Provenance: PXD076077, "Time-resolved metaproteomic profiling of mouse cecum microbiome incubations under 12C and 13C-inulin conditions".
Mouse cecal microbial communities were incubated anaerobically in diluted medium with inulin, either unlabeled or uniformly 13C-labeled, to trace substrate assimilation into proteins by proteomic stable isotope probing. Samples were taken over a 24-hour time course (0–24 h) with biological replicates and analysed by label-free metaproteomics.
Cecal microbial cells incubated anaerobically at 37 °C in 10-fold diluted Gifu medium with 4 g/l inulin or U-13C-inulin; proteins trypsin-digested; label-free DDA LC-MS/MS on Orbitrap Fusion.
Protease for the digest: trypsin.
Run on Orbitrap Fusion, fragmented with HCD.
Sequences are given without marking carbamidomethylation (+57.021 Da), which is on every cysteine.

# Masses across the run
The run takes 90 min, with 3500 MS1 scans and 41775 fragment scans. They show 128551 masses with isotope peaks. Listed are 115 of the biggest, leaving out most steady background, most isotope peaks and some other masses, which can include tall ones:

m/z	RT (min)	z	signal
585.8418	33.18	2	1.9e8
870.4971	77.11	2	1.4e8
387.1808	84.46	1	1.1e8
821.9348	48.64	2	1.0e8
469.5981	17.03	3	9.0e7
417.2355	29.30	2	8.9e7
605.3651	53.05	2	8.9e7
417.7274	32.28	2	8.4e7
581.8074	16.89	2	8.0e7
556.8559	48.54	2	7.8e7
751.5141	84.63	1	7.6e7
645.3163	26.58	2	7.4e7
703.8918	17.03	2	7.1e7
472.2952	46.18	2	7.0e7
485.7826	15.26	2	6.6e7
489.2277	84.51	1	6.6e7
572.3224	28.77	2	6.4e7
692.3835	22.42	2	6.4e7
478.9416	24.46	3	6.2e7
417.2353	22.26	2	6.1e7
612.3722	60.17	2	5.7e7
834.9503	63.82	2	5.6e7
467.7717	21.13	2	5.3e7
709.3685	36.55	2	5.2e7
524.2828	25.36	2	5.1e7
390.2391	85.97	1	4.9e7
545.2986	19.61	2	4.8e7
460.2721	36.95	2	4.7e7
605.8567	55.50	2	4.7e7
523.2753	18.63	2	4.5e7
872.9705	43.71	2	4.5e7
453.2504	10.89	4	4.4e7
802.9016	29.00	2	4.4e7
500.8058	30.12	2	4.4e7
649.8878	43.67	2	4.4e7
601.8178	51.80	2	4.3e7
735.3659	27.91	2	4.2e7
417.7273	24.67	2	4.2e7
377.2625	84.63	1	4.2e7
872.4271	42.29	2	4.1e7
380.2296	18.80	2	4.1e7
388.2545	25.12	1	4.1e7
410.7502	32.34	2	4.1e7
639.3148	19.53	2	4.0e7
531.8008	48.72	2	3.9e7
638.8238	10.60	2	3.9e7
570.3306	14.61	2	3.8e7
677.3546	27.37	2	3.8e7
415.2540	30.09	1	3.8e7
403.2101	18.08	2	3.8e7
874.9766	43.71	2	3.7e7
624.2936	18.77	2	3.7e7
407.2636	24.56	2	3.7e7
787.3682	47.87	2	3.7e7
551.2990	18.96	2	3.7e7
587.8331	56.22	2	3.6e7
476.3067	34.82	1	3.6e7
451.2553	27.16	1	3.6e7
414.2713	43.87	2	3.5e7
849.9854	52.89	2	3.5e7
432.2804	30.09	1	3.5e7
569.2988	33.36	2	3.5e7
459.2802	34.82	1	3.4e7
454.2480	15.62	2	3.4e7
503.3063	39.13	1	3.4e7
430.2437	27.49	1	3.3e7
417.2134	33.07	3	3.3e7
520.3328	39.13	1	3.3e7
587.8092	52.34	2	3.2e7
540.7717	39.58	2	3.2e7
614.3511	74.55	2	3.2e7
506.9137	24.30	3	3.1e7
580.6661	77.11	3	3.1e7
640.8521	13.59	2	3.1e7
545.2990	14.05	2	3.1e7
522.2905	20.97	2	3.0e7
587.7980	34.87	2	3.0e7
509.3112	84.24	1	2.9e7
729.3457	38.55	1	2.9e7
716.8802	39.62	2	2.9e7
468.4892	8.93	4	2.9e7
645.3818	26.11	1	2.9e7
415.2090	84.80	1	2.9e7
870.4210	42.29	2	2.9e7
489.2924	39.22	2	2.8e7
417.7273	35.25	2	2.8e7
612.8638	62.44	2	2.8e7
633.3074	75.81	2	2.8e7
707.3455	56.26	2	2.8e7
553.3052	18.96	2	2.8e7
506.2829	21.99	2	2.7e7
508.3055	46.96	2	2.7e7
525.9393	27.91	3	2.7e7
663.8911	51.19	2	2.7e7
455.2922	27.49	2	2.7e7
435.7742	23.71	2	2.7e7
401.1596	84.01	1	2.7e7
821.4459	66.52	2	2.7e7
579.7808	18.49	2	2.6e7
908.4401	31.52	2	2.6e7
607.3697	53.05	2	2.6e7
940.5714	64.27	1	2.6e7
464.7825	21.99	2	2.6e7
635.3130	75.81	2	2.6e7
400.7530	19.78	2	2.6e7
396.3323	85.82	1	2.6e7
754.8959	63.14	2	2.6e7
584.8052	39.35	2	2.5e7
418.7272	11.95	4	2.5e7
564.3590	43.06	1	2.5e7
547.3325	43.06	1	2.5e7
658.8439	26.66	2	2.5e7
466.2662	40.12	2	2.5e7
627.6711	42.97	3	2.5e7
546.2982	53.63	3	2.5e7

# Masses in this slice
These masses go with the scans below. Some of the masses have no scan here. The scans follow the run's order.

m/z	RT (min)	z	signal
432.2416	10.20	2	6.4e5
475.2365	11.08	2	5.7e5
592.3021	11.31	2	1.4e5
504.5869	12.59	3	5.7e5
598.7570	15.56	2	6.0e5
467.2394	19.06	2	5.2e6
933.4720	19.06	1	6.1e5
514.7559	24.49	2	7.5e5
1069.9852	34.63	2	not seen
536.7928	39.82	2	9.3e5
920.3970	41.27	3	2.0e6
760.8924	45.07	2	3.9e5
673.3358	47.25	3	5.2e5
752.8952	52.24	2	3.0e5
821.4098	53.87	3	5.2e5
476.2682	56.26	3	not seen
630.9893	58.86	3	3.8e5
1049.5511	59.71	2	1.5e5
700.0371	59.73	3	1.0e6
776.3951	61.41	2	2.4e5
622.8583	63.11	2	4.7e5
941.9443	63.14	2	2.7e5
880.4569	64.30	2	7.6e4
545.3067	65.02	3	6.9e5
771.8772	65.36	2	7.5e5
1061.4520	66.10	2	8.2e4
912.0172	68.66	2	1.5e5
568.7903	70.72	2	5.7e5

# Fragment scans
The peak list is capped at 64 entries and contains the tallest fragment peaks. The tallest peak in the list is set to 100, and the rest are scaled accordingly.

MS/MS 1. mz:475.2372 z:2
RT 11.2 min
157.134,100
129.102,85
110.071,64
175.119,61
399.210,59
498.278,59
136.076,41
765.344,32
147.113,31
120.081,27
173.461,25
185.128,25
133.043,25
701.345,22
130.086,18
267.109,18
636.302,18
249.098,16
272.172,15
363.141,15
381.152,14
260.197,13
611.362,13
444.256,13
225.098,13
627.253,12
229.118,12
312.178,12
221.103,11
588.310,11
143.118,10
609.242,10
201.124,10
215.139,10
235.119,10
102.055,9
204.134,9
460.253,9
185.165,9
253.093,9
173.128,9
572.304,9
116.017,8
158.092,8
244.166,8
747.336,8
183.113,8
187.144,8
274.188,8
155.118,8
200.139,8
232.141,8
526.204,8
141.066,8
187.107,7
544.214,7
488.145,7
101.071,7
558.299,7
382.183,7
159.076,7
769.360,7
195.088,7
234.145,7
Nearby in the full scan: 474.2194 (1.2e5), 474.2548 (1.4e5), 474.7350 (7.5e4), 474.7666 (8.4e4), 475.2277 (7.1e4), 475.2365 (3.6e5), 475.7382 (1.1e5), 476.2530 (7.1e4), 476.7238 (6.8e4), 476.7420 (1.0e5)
Sequences that fit:
- AIEGGM[Oxidation]DIK 98%
Annotation: 147.113 (y1), 260.197 (y2), 636.302 (y6), 765.344 (y7), 185.128 (b2), 129.102 (y1-H2O), 130.086 (y1-NH3), 572.304 (y6-CH4SO), 701.345 (y7-CH4SO), 747.336 (y7-H2O), 157.134 (a2), 102.055 (imm E)

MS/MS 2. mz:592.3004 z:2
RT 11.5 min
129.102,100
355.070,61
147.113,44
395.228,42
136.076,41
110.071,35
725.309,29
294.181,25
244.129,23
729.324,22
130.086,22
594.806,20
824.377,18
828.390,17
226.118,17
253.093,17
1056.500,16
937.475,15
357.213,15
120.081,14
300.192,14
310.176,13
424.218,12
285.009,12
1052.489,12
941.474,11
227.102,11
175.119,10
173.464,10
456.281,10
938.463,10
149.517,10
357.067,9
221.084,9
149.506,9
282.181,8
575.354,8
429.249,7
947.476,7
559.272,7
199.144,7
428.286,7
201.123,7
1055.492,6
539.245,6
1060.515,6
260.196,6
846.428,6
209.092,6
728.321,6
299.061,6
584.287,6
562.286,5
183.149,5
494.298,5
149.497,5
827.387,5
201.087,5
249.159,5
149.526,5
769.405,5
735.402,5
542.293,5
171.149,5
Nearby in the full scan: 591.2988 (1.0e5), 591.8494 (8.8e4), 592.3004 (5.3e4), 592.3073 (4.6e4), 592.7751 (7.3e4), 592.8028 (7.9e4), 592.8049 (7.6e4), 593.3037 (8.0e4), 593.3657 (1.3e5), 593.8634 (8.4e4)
Sequences that fit:
- KDIVGEDNYK via the M+3 peak 99%
Annotation: 147.113 (y1), 310.176 (y2), 424.218 (y3), 539.245 (y4), 725.309 (y6), 824.377 (y7), 1052.489 (y9), 244.129 (b2), 357.213 (b3), 456.281 (b4), 129.102 (y1-H2O), 130.086 (y1-NH3), 226.118 (b2-H2O), 227.102 (b2-NH3), 428.286 (a4), 136.076 (imm Y)

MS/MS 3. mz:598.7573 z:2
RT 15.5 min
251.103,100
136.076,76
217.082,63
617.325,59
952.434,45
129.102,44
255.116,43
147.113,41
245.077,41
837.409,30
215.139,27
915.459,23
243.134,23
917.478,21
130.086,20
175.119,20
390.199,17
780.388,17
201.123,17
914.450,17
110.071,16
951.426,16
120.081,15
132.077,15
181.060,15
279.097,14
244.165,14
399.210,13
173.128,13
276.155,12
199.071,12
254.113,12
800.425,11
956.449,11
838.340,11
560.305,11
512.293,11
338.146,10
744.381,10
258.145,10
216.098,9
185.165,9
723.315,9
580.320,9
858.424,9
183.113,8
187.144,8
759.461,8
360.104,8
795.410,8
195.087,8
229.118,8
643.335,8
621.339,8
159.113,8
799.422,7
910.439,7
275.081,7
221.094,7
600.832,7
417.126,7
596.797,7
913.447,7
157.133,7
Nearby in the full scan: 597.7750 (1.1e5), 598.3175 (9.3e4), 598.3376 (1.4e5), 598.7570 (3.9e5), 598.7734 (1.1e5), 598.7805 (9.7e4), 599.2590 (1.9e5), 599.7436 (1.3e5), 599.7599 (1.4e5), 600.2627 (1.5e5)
Sequences that fit:
- DEDGYGGINEK 99%
Annotation: 147.113 (y1), 276.155 (y2), 390.199 (y3), 560.305 (y5), 617.325 (y6), 780.388 (y7), 837.409 (y8), 952.434 (y9), 245.077 (b2), 360.104 (b3), 417.126 (b4), 129.102 (y1-H2O), 130.086 (y1-NH3), 258.145 (y2-H2O), 217.082 (a2), 136.076 (imm Y)

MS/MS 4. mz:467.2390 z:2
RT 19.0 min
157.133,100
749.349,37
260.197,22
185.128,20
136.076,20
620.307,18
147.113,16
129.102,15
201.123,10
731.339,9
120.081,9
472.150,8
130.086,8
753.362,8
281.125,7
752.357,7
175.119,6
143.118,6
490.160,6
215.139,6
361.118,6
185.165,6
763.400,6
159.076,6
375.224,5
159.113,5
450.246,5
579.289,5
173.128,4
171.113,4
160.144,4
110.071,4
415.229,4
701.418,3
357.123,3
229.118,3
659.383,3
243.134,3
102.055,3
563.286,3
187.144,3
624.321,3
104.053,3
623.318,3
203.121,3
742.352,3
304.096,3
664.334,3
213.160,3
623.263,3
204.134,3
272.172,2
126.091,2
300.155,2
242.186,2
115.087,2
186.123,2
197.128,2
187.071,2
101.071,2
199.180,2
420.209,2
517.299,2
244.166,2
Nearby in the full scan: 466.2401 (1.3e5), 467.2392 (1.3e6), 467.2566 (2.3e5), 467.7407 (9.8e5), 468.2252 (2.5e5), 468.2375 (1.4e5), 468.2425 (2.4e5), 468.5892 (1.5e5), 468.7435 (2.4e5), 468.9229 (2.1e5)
Against scan 1, this peptide measures about 16.00 Da lighter. Recurring here: that scan's b2, y1 and y2. Shifted by that mass: scan 1's y6 to 620.307, y7 to 749.349.
Sequences that fit:
- AIEGGMDIK 99%
Annotation: 147.113 (y1), 260.197 (y2), 375.224 (y3), 563.286 (y5), 620.307 (y6), 749.349 (y7), 185.128 (b2), 129.102 (y1-H2O), 130.086 (y1-NH3), 242.186 (y2-H2O), 731.339 (y7-H2O), 157.133 (a2), 159.076 (internal EG-CO), 187.071 (internal EG), 201.123 (internal DI-CO), 215.139 (internal IE-CO), 229.118 (internal DI), 243.134 (internal IE), 300.155 (internal IEG), 304.096 (internal GMD), 361.118 (internal GGMD), 102.055 (imm E), 104.053 (imm M)

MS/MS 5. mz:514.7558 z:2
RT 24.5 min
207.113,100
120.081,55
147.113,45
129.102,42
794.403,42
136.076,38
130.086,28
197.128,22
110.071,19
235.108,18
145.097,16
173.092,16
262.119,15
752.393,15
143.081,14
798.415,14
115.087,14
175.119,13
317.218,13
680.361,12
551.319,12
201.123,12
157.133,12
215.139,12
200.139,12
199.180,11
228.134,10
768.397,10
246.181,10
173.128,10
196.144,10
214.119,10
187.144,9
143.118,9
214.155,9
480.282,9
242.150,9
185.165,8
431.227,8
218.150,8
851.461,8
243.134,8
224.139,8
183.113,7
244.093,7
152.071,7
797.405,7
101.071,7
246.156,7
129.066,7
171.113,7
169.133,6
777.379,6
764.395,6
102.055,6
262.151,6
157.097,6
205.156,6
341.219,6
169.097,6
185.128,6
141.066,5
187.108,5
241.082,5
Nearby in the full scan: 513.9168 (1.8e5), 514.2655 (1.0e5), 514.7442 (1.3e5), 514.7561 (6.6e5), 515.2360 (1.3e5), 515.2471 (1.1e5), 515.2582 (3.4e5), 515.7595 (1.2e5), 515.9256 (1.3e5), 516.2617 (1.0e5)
Sequences that fit:
- SFNEAYGIK 99%
Annotation: 147.113 (y1), 317.218 (y3), 480.282 (y4), 551.319 (y5), 680.361 (y6), 794.403 (y7), 235.108 (b2), 129.102 (y1-H2O), 130.086 (y1-NH3), 777.379 (y7-NH3), 207.113 (a2), 143.118 (internal GI-CO), 171.113 (internal GI), 244.093 (internal NE), 262.119 (internal FN), 102.055 (imm E), 120.081 (imm F), 136.076 (imm Y)

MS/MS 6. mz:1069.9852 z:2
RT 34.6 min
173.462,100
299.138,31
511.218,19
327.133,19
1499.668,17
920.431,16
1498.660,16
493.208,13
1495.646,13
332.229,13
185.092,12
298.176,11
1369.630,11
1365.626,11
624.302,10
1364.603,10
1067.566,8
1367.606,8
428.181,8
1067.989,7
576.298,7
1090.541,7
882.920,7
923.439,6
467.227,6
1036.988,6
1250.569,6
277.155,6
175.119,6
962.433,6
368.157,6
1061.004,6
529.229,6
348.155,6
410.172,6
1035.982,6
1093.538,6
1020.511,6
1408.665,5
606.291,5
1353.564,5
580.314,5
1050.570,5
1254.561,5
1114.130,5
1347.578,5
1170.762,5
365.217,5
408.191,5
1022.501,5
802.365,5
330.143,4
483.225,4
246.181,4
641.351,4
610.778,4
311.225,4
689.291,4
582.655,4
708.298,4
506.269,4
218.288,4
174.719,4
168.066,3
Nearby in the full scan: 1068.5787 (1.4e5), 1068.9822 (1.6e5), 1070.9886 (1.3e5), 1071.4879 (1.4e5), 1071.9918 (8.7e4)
Sequences that fit:
- YYTTIMNCAVTQDEDGKK via the M+2 peak 99%
Annotation: 332.229 (y3), 576.298 (y5), 920.431 (y8), 1090.541 (y10), 1250.569 (y11), 1364.603 (y12), 1495.646 (y13), 327.133 (b2), 428.181 (b3), 529.229 (b4), 802.365 (y7-NH3), 1347.578 (y12-NH3), 410.172 (b3-H2O), 511.218 (b4-H2O), 624.302 (b5-H2O), 299.138 (a2)

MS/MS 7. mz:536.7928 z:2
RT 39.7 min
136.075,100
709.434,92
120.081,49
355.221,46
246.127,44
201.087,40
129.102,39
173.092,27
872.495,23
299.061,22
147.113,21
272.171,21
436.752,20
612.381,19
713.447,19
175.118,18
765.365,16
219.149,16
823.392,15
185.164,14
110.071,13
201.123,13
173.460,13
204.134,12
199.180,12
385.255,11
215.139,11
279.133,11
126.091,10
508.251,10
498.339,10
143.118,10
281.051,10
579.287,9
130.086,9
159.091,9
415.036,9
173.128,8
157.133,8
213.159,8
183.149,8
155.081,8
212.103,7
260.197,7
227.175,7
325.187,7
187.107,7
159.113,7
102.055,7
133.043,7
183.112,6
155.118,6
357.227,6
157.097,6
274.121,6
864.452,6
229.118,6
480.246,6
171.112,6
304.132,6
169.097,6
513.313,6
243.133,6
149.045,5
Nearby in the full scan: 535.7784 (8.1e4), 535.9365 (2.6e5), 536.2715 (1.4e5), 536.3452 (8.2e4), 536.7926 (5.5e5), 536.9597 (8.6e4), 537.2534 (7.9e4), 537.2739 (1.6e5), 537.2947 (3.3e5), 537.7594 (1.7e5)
Sequences that fit:
- AEYPNLLPR 99%
Annotation: 175.118 (y1), 272.171 (y2), 385.255 (y3), 498.339 (y4), 612.381 (y5), 709.434 (y6), 355.221 (y6^2+), 872.495 (y7), 436.752 (y7^2+), 201.087 (b2), 173.092 (a2), 199.180 (internal LL-CO), 212.103 (internal PN), 227.175 (internal LL), 325.187 (internal PNL), 102.055 (imm E), 136.075 (imm Y)

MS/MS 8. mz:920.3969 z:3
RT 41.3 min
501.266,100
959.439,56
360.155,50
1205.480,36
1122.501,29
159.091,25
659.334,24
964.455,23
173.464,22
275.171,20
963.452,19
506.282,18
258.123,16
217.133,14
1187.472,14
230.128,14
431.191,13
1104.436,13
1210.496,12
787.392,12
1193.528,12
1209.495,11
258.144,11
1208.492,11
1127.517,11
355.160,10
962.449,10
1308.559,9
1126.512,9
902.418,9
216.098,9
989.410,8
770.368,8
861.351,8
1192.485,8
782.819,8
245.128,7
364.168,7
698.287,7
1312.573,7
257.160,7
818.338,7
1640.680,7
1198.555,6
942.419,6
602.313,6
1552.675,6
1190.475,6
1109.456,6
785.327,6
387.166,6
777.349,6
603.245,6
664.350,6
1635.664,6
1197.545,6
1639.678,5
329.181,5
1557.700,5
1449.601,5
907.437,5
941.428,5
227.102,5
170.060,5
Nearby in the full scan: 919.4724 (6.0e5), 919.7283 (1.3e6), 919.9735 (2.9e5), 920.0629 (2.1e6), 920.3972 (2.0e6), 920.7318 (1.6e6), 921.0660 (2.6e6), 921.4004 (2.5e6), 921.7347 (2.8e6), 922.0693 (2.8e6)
Sequences that fit:
- WAESSHYQDTPFDAYGDQGTPEQK via the M+2 peak 99%
Annotation: 275.171 (y2), 501.266 (y4), 602.313 (y5), 659.334 (y6), 787.392 (y7), 902.418 (y8), 959.439 (y9), 1122.501 (y10), 1308.559 (y12), 1552.675 (y14), 258.123 (b2), 387.166 (b3), 698.287 (b6), 861.351 (b7), 989.410 (b8), 1104.436 (b9), 1205.480 (b10), 603.245 (b10^2+), 1449.601 (b12), 782.819 (b13^2+), 1635.664 (b14), 818.338 (b14^2+), 257.160 (y2-H2O), 258.144 (y2-NH3), 770.368 (y7-NH3), 941.428 (y9-H2O), 942.419 (y9-NH3), 1187.472 (b10-H2O), 230.128 (a2), 217.133 (internal PF-CO), 227.102 (internal PE), 245.128 (internal PF), 355.160 (internal PEQ), 360.155 (internal PFD), 431.191 (internal PFDA), 159.091 (imm W)

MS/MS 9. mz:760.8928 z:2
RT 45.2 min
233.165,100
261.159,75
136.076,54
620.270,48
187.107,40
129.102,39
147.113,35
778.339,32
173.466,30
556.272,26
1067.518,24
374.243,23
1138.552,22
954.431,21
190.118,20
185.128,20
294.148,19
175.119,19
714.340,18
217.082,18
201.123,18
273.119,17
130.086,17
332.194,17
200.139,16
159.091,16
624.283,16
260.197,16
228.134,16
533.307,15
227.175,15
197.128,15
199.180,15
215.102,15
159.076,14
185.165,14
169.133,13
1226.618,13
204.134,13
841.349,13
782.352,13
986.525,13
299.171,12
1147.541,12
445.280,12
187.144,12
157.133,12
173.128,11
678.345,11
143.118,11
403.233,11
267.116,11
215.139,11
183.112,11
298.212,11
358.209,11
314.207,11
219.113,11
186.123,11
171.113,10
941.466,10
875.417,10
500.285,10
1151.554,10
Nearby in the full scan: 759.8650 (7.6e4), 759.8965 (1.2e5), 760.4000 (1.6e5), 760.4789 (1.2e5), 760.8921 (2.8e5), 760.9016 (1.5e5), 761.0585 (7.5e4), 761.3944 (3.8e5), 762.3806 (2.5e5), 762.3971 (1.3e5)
Sequences that fit:
- FIIAANIGTPNDM[Oxidation]K 99%
Annotation: 147.113 (y1), 294.148 (y2), 620.270 (y5), 778.339 (y7), 1147.541 (y11), 261.159 (b2), 374.243 (b3), 445.280 (b4), 129.102 (y1-H2O), 130.086 (y1-NH3), 556.272 (y5-CH4SO), 714.340 (y7-CH4SO), 941.466 (y9-CH4SO), 678.345 (y13-H2O^2+), 233.165 (a2), 298.212 (internal IIA), 299.171 (internal ANI)

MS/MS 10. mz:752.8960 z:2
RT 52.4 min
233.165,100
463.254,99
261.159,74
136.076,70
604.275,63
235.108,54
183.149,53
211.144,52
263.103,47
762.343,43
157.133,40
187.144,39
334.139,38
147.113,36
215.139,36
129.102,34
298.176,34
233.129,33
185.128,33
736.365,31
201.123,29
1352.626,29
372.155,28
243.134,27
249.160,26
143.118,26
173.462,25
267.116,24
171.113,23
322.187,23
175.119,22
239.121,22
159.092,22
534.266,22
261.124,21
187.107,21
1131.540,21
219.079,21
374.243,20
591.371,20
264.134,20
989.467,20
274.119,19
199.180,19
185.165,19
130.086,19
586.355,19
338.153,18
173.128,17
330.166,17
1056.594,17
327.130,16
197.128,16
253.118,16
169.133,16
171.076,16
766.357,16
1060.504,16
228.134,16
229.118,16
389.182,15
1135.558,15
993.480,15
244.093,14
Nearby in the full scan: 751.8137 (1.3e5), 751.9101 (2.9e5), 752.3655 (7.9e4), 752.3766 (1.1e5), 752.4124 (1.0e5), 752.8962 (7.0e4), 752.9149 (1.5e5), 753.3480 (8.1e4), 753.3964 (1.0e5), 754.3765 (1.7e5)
Relative to scan 9, the neutral mass is about 15.99 Da lighter. Shared peaks include scan 9's b2, b3 and y1. Moved by the same mass: scan 9's y5 to 604.275, y7 to 762.343, y11 to 1131.540.
Sequences that fit:
- FIIAANIGTPNDMK 99%
Annotation: 147.113 (y1), 604.275 (y5), 762.343 (y7), 989.467 (y9), 1060.504 (y10), 1131.540 (y11), 261.159 (b2), 374.243 (b3), 129.102 (y1-H2O), 130.086 (y1-NH3), 261.124 (y2-NH3), 233.165 (a2), 327.130 (internal PND)

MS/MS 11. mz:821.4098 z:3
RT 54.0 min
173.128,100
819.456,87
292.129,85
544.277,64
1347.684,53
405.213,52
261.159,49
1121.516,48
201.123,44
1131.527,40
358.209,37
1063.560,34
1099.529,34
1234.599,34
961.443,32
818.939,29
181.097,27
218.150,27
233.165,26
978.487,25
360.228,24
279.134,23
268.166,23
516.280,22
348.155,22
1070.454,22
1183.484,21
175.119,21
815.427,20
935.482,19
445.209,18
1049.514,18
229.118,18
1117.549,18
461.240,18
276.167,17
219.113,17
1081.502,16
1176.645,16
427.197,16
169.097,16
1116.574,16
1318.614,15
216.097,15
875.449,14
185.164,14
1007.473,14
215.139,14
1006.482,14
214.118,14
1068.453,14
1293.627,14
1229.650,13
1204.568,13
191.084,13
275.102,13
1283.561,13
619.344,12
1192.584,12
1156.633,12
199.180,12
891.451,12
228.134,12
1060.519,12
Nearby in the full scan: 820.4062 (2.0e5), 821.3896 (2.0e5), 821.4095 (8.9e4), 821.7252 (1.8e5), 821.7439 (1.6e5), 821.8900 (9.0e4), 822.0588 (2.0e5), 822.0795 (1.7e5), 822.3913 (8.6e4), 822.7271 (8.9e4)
Sequences that fit: no confident match

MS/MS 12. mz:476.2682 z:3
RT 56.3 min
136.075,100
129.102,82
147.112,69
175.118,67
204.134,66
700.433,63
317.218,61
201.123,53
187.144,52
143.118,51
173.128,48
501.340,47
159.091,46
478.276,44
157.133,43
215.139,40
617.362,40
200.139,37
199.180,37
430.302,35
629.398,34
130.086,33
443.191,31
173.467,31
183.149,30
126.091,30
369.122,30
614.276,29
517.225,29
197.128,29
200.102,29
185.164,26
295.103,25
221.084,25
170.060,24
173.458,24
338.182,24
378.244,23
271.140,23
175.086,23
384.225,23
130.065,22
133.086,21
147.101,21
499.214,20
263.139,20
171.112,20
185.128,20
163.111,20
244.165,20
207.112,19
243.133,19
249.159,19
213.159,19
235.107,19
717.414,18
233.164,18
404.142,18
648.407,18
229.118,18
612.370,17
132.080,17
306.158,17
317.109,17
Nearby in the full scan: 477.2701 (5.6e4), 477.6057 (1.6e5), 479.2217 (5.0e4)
Sequences that fit:
- ISNDSPIAQALLGK 98%
Annotation: 147.112 (y1), 204.134 (y2), 317.218 (y3), 430.302 (y4), 501.340 (y5), 629.398 (y6), 700.433 (y7), 201.123 (b2), 517.225 (b5), 614.276 (b6), 129.102 (y1-H2O), 130.086 (y1-NH3), 612.370 (y6-NH3), 499.214 (b5-H2O), 173.128 (a2), 271.140 (internal AQA), 317.109 (internal SND), 384.225 (internal IAQA), 404.142 (internal SNDS)

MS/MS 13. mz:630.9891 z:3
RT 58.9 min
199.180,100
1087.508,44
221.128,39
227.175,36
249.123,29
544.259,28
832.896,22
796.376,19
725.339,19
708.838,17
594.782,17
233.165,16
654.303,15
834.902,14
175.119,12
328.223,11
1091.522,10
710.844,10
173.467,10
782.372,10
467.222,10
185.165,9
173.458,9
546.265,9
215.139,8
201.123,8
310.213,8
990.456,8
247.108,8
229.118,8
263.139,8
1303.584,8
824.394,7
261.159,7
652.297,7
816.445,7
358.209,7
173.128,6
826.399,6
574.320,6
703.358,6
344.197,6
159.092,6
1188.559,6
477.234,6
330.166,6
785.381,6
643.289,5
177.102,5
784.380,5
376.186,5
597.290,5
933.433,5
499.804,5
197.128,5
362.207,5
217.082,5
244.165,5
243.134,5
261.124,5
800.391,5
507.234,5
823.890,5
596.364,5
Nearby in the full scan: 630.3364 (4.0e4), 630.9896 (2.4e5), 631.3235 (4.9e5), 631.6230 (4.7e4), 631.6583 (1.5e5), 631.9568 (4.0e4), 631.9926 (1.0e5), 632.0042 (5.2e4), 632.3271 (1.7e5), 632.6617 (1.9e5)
Sequences that fit:
- LITFLDTPGHAAFSNMR 99%
Annotation: 175.119 (y1), 507.234 (y4), 654.303 (y5), 725.339 (y6), 796.376 (y7), 933.433 (y8), 467.222 (y8^2+), 990.456 (y9), 1087.508 (y10), 544.259 (y10^2+), 1188.559 (y11), 594.782 (y11^2+), 1303.584 (y12), 652.297 (y12^2+), 708.838 (y13^2+), 782.372 (y14^2+), 832.896 (y15^2+), 227.175 (b2), 328.223 (b3), 643.289 (y12-H2O^2+), 823.890 (y15-H2O^2+), 310.213 (b3-H2O), 199.180 (a2), 197.128 (internal IT-H2O), 201.123 (internal LD-CO), 215.139 (internal IT), 217.082 (internal DT), 221.128 (internal TF-CO), 229.118 (internal LD), 233.165 (internal FL-CO), 249.123 (internal TF), 261.159 (internal FL), 330.166 (internal LDT), 344.197 (internal ITF-H2O), 362.207 (internal ITF), 376.186 (internal FLD), 477.234 (internal TFLD), 824.394 (y15-H2O^2+ M+1)

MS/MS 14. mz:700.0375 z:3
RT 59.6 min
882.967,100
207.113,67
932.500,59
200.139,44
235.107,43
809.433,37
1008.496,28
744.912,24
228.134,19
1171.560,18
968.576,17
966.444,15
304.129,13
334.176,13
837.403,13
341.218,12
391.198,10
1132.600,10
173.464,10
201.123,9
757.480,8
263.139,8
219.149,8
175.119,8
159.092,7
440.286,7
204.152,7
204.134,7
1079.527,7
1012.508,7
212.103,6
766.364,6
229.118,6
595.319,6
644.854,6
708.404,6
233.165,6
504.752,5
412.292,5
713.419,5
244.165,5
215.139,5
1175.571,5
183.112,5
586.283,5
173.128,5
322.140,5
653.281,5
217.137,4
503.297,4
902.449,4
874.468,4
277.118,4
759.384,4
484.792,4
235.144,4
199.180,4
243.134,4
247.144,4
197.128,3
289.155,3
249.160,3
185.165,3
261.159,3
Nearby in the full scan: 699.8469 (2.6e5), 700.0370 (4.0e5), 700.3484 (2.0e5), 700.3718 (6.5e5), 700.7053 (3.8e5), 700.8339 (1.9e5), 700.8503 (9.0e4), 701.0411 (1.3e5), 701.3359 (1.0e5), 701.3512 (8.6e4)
Sequences that fit:
- AYVFESLRPTPELSYAVR 99%
Annotation: 175.119 (y1), 595.319 (y5), 708.404 (y6), 1132.600 (y10), 644.854 (y11^2+), 744.912 (y13^2+), 809.433 (y14^2+), 882.967 (y15^2+), 932.500 (y16^2+), 235.107 (b2), 334.176 (b3), 289.155 (y5-H2O^2+), 207.113 (a2), 173.128 (internal SL-CO), 183.112 (internal SL-H2O), 201.123 (internal SL), 215.139 (internal EL-CO), 219.149 (internal VF-CO), 235.144 (internal YV-CO), 243.134 (internal EL), 247.144 (internal VF), 263.139 (internal YV), 277.118 (internal FE), 304.129 (internal SYA-H2O), 322.140 (internal SYA)

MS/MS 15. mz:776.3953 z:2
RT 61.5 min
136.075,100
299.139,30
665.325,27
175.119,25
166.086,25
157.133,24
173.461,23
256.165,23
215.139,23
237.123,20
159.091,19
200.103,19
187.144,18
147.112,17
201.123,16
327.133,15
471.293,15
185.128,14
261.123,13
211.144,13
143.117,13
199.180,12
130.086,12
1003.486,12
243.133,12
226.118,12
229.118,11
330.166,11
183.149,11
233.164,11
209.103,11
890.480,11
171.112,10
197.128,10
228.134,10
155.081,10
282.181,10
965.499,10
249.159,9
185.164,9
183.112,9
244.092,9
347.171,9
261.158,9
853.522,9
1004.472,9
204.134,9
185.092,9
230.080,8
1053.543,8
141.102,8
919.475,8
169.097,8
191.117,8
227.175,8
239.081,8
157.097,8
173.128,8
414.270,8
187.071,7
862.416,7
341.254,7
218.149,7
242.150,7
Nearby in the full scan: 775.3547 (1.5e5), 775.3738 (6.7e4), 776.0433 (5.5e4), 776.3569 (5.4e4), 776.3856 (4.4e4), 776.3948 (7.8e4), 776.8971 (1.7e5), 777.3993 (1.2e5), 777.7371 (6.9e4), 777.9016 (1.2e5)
Sequences that fit:
- VGVIGAGTM[Oxidation]GSGIAQAF 80%
- something else 20%
Annotation: 166.086 (y1), 237.123 (y2), 157.097 (b2), 256.165 (b3), 1003.486 (b12), 347.171 (y3-H2O)

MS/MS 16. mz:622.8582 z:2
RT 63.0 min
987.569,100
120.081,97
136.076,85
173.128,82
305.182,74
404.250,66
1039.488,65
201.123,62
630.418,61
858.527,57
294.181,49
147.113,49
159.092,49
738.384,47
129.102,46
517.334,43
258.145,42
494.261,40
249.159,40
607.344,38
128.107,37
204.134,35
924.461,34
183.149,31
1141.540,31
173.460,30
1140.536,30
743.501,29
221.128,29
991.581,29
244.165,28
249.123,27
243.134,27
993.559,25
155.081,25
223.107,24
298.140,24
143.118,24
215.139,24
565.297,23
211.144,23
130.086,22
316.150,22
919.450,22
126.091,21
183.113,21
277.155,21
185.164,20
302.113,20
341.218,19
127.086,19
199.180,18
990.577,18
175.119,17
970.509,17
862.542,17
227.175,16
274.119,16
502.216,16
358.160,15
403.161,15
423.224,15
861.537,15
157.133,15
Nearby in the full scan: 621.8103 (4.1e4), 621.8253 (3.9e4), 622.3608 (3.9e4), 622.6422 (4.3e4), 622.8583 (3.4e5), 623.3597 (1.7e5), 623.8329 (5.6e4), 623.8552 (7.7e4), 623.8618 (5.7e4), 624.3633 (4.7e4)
Sequences that fit:
- SGIEDILIVTGK 99%
Annotation: 147.113 (y1), 204.134 (y2), 305.182 (y3), 404.250 (y4), 517.334 (y5), 630.418 (y6), 743.501 (y7), 858.527 (y8), 987.569 (y9), 258.145 (b3), 502.216 (b5), 129.102 (y1-H2O), 130.086 (y1-NH3), 358.160 (internal IED)

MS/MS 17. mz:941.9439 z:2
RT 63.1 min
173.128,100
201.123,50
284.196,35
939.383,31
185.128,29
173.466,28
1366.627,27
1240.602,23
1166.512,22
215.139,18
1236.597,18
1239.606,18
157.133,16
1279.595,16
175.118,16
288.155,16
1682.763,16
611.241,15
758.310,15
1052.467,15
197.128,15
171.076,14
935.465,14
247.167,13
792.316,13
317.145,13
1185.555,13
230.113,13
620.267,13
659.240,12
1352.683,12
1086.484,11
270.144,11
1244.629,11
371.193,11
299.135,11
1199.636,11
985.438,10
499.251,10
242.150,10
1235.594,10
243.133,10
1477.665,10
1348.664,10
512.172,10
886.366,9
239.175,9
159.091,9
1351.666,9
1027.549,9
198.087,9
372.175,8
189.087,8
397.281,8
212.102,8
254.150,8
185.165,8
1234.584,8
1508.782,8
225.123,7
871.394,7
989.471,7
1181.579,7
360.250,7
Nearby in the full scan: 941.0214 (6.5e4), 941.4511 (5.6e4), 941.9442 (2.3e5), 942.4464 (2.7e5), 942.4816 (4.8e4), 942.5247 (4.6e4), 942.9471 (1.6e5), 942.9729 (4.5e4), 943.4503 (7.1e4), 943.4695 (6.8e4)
Sequences that fit:
- TVSTQSLNIFGDHSDVY 99%
Annotation: 620.267 (y5), 792.316 (y7), 939.383 (y8), 1052.467 (y9), 1166.512 (y10), 1279.595 (y11), 1366.627 (y12), 1682.763 (y15), 201.123 (b2), 288.155 (b3), 1477.665 (y13-NH3), 270.144 (b3-H2O), 371.193 (b4-H2O), 499.251 (b5-H2O), 173.128 (a2), 299.135 (internal STQ-H2O), 317.145 (internal STQ)

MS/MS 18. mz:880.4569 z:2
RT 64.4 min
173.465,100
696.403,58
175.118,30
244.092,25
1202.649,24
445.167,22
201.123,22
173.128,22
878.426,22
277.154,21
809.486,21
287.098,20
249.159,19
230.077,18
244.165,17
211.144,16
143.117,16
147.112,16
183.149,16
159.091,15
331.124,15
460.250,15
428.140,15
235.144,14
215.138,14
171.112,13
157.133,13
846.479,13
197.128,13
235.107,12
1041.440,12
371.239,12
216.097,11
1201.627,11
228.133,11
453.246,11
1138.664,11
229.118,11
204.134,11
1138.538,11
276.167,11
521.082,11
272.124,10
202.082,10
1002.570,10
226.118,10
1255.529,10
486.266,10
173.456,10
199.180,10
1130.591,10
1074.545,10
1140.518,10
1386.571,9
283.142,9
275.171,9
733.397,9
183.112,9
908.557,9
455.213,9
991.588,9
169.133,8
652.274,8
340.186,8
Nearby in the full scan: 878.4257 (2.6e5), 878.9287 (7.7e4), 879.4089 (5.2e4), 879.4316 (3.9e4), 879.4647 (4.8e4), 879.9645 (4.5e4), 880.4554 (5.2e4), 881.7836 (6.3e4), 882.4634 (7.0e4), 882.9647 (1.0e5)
Sequences that fit:
- NSQDIFM[Oxidation]VLPINQPK 99%
Annotation: 147.112 (y1), 244.165 (y2), 486.266 (y4), 696.403 (y6), 809.486 (y7), 908.557 (y8), 1202.649 (y10), 202.082 (b2), 445.167 (b4), 991.588 (y9-CH4SO), 1138.664 (y10-CH4SO), 428.140 (b4-NH3), 331.124 (internal SQD), 453.246 (internal PINQ)

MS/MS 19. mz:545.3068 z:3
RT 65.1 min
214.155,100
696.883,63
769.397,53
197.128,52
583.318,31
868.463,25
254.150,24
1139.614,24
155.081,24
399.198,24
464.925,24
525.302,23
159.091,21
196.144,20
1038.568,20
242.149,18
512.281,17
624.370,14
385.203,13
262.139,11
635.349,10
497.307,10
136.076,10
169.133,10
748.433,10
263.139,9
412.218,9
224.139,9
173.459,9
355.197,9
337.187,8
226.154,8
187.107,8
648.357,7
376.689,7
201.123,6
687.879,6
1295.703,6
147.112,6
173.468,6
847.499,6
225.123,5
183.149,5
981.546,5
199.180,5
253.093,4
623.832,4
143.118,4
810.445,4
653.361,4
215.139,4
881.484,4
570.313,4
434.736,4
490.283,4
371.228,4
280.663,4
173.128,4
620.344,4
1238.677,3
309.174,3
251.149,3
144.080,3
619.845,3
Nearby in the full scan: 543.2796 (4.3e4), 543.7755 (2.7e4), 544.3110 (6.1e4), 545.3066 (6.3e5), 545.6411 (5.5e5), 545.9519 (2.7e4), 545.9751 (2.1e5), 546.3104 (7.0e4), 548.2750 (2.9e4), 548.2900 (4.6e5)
Sequences that fit: unassigned

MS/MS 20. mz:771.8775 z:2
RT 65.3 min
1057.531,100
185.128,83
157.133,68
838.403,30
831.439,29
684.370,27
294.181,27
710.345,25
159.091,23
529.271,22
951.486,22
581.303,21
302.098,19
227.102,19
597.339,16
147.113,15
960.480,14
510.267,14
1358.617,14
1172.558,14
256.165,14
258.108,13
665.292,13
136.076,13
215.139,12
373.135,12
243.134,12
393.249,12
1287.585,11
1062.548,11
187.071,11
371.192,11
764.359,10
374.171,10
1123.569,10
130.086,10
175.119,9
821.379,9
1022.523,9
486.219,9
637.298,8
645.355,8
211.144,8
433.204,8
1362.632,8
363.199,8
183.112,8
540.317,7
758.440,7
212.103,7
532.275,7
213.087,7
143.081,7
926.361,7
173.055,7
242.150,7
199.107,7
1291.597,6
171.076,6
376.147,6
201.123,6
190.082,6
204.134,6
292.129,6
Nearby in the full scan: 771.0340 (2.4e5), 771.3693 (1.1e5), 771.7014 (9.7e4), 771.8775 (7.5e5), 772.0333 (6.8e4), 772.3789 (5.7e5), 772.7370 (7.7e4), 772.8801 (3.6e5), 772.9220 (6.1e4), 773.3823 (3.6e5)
Sequences that fit:
- LAADDPEFSGFVFK 99%
Annotation: 147.113 (y1), 294.181 (y2), 393.249 (y3), 540.317 (y4), 597.339 (y5), 684.370 (y6), 831.439 (y7), 960.480 (y8), 1057.531 (y9), 529.271 (y9^2+), 1172.558 (y10), 1287.585 (y11), 1358.617 (y12), 185.128 (b2), 256.165 (b3), 371.192 (b4), 486.219 (b5), 130.086 (y1-NH3), 157.133 (a2), 143.081 (internal AA), 187.071 (internal AD), 199.107 (internal PE-CO), 213.087 (internal DP), 227.102 (internal PE), 258.108 (internal AAD), 292.129 (internal FSG), 302.098 (internal ADD), 373.135 (internal AADD), 374.171 (internal PEF), 665.292 (internal PEFSGF)

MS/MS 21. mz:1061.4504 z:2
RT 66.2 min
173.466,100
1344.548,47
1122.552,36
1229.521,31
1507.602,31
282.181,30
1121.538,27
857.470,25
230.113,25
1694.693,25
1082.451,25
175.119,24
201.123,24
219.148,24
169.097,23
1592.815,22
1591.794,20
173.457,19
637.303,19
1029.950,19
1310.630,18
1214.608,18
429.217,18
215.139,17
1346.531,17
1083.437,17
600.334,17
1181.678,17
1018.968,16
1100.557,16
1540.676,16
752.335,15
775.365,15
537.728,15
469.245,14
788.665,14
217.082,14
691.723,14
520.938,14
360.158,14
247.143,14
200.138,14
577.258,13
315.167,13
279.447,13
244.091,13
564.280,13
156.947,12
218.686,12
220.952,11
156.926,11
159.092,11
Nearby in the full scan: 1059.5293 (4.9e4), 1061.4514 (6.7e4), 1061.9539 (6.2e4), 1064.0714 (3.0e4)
Sequences that fit:
- PALM[Oxidation]WYDFSQDDSNNFR 99%
Annotation: 175.119 (y1), 637.303 (y5), 752.335 (y6), 1082.451 (y9), 1229.521 (y10), 1344.548 (y11), 1507.602 (y12), 169.097 (b2), 282.181 (b3), 429.217 (b4), 159.092 (imm W)

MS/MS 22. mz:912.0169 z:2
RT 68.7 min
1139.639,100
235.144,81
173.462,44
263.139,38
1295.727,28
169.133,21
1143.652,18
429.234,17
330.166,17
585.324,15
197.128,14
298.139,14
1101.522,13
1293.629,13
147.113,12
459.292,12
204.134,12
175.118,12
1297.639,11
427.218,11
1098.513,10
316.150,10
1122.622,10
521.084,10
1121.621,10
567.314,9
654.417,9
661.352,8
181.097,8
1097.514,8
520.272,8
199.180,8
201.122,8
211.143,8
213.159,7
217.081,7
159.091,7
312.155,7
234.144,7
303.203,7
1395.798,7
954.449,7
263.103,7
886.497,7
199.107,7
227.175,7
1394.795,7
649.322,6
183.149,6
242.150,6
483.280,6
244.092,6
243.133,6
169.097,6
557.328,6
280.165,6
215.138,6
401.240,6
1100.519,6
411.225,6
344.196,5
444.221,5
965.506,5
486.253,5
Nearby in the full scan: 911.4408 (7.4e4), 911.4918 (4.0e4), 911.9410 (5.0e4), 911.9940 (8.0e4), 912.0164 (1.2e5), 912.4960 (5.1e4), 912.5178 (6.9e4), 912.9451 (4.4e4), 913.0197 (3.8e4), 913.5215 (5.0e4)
Sequences that fit:
- VSELVGVPLVTVSVGPDR 90%
Annotation: 175.118 (y1), 444.221 (y4), 1139.639 (y11), 1295.727 (y13), 1394.795 (y14), 316.150 (b3), 429.234 (b4), 585.324 (b6), 1121.621 (y11-H2O), 1122.622 (y11-NH3), 169.097 (b2-H2O), 298.139 (b3-H2O), 411.225 (b4-H2O), 567.314 (b6-H2O), 401.240 (a4), 557.328 (a6), 312.155 (internal SEL-H2O), 330.166 (internal SEL), 1395.798 (y14 M+1)

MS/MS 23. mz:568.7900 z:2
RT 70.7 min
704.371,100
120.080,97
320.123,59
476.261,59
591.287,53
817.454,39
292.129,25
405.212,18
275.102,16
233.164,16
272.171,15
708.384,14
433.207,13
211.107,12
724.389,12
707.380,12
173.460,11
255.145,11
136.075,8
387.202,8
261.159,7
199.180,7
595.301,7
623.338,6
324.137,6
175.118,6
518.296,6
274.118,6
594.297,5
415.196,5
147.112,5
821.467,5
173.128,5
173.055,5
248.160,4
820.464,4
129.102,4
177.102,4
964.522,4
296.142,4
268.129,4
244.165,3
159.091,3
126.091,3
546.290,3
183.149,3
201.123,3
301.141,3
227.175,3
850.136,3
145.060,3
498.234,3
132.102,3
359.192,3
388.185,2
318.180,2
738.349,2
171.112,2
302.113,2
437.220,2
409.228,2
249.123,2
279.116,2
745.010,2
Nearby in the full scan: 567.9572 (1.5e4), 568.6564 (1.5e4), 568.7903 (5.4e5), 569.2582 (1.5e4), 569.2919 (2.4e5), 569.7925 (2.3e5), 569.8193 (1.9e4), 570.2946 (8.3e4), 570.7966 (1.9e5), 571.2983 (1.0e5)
Sequences that fit:
- DGFLLDGFPR 99%
Annotation: 175.118 (y1), 272.171 (y2), 476.261 (y4), 591.287 (y5), 704.371 (y6), 817.454 (y7), 409.228 (y7^2+), 964.522 (y8), 173.055 (b2), 320.123 (b3), 433.207 (b4), 546.290 (b5), 255.145 (y2-NH3), 302.113 (b3-H2O), 415.196 (b4-H2O), 145.060 (a2), 292.129 (a3), 405.212 (a4), 518.296 (a5), 199.180 (internal LL-CO), 227.175 (internal LL), 233.164 (internal FL-CO), 261.159 (internal FL), 318.180 (internal GFL), 120.080 (imm F)

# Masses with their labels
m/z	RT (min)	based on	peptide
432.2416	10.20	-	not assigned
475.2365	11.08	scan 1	AIEGGM[Oxidation]DIK
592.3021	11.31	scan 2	KDIVGEDNYK via the M+3 peak
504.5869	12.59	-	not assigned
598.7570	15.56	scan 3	DEDGYGGINEK
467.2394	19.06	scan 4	AIEGGMDIK
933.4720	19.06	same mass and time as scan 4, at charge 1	AIEGGMDIK
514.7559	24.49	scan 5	SFNEAYGIK
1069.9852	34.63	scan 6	YYTTIMNCAVTQDEDGKK via the M+2 peak
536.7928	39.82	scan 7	AEYPNLLPR
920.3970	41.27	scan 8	WAESSHYQDTPFDAYGDQGTPEQK via the M+2 peak
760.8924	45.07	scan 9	FIIAANIGTPNDM[Oxidation]K
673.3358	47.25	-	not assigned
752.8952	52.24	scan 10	FIIAANIGTPNDMK
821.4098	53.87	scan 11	not assigned
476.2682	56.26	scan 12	ISNDSPIAQALLGK
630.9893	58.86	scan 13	LITFLDTPGHAAFSNMR
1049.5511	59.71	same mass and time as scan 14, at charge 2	AYVFESLRPTPELSYAVR
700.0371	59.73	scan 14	AYVFESLRPTPELSYAVR
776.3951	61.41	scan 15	VGVIGAGTM[Oxidation]GSGIAQAF (uncertain)
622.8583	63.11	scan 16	SGIEDILIVTGK
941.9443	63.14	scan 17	TVSTQSLNIFGDHSDVY
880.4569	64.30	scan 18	NSQDIFM[Oxidation]VLPINQPK
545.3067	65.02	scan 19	not assigned
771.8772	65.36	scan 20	LAADDPEFSGFVFK
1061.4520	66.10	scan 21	PALM[Oxidation]WYDFSQDDSNNFR
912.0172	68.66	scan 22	VSELVGVPLVTVSVGPDR
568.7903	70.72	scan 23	DGFLLDGFPR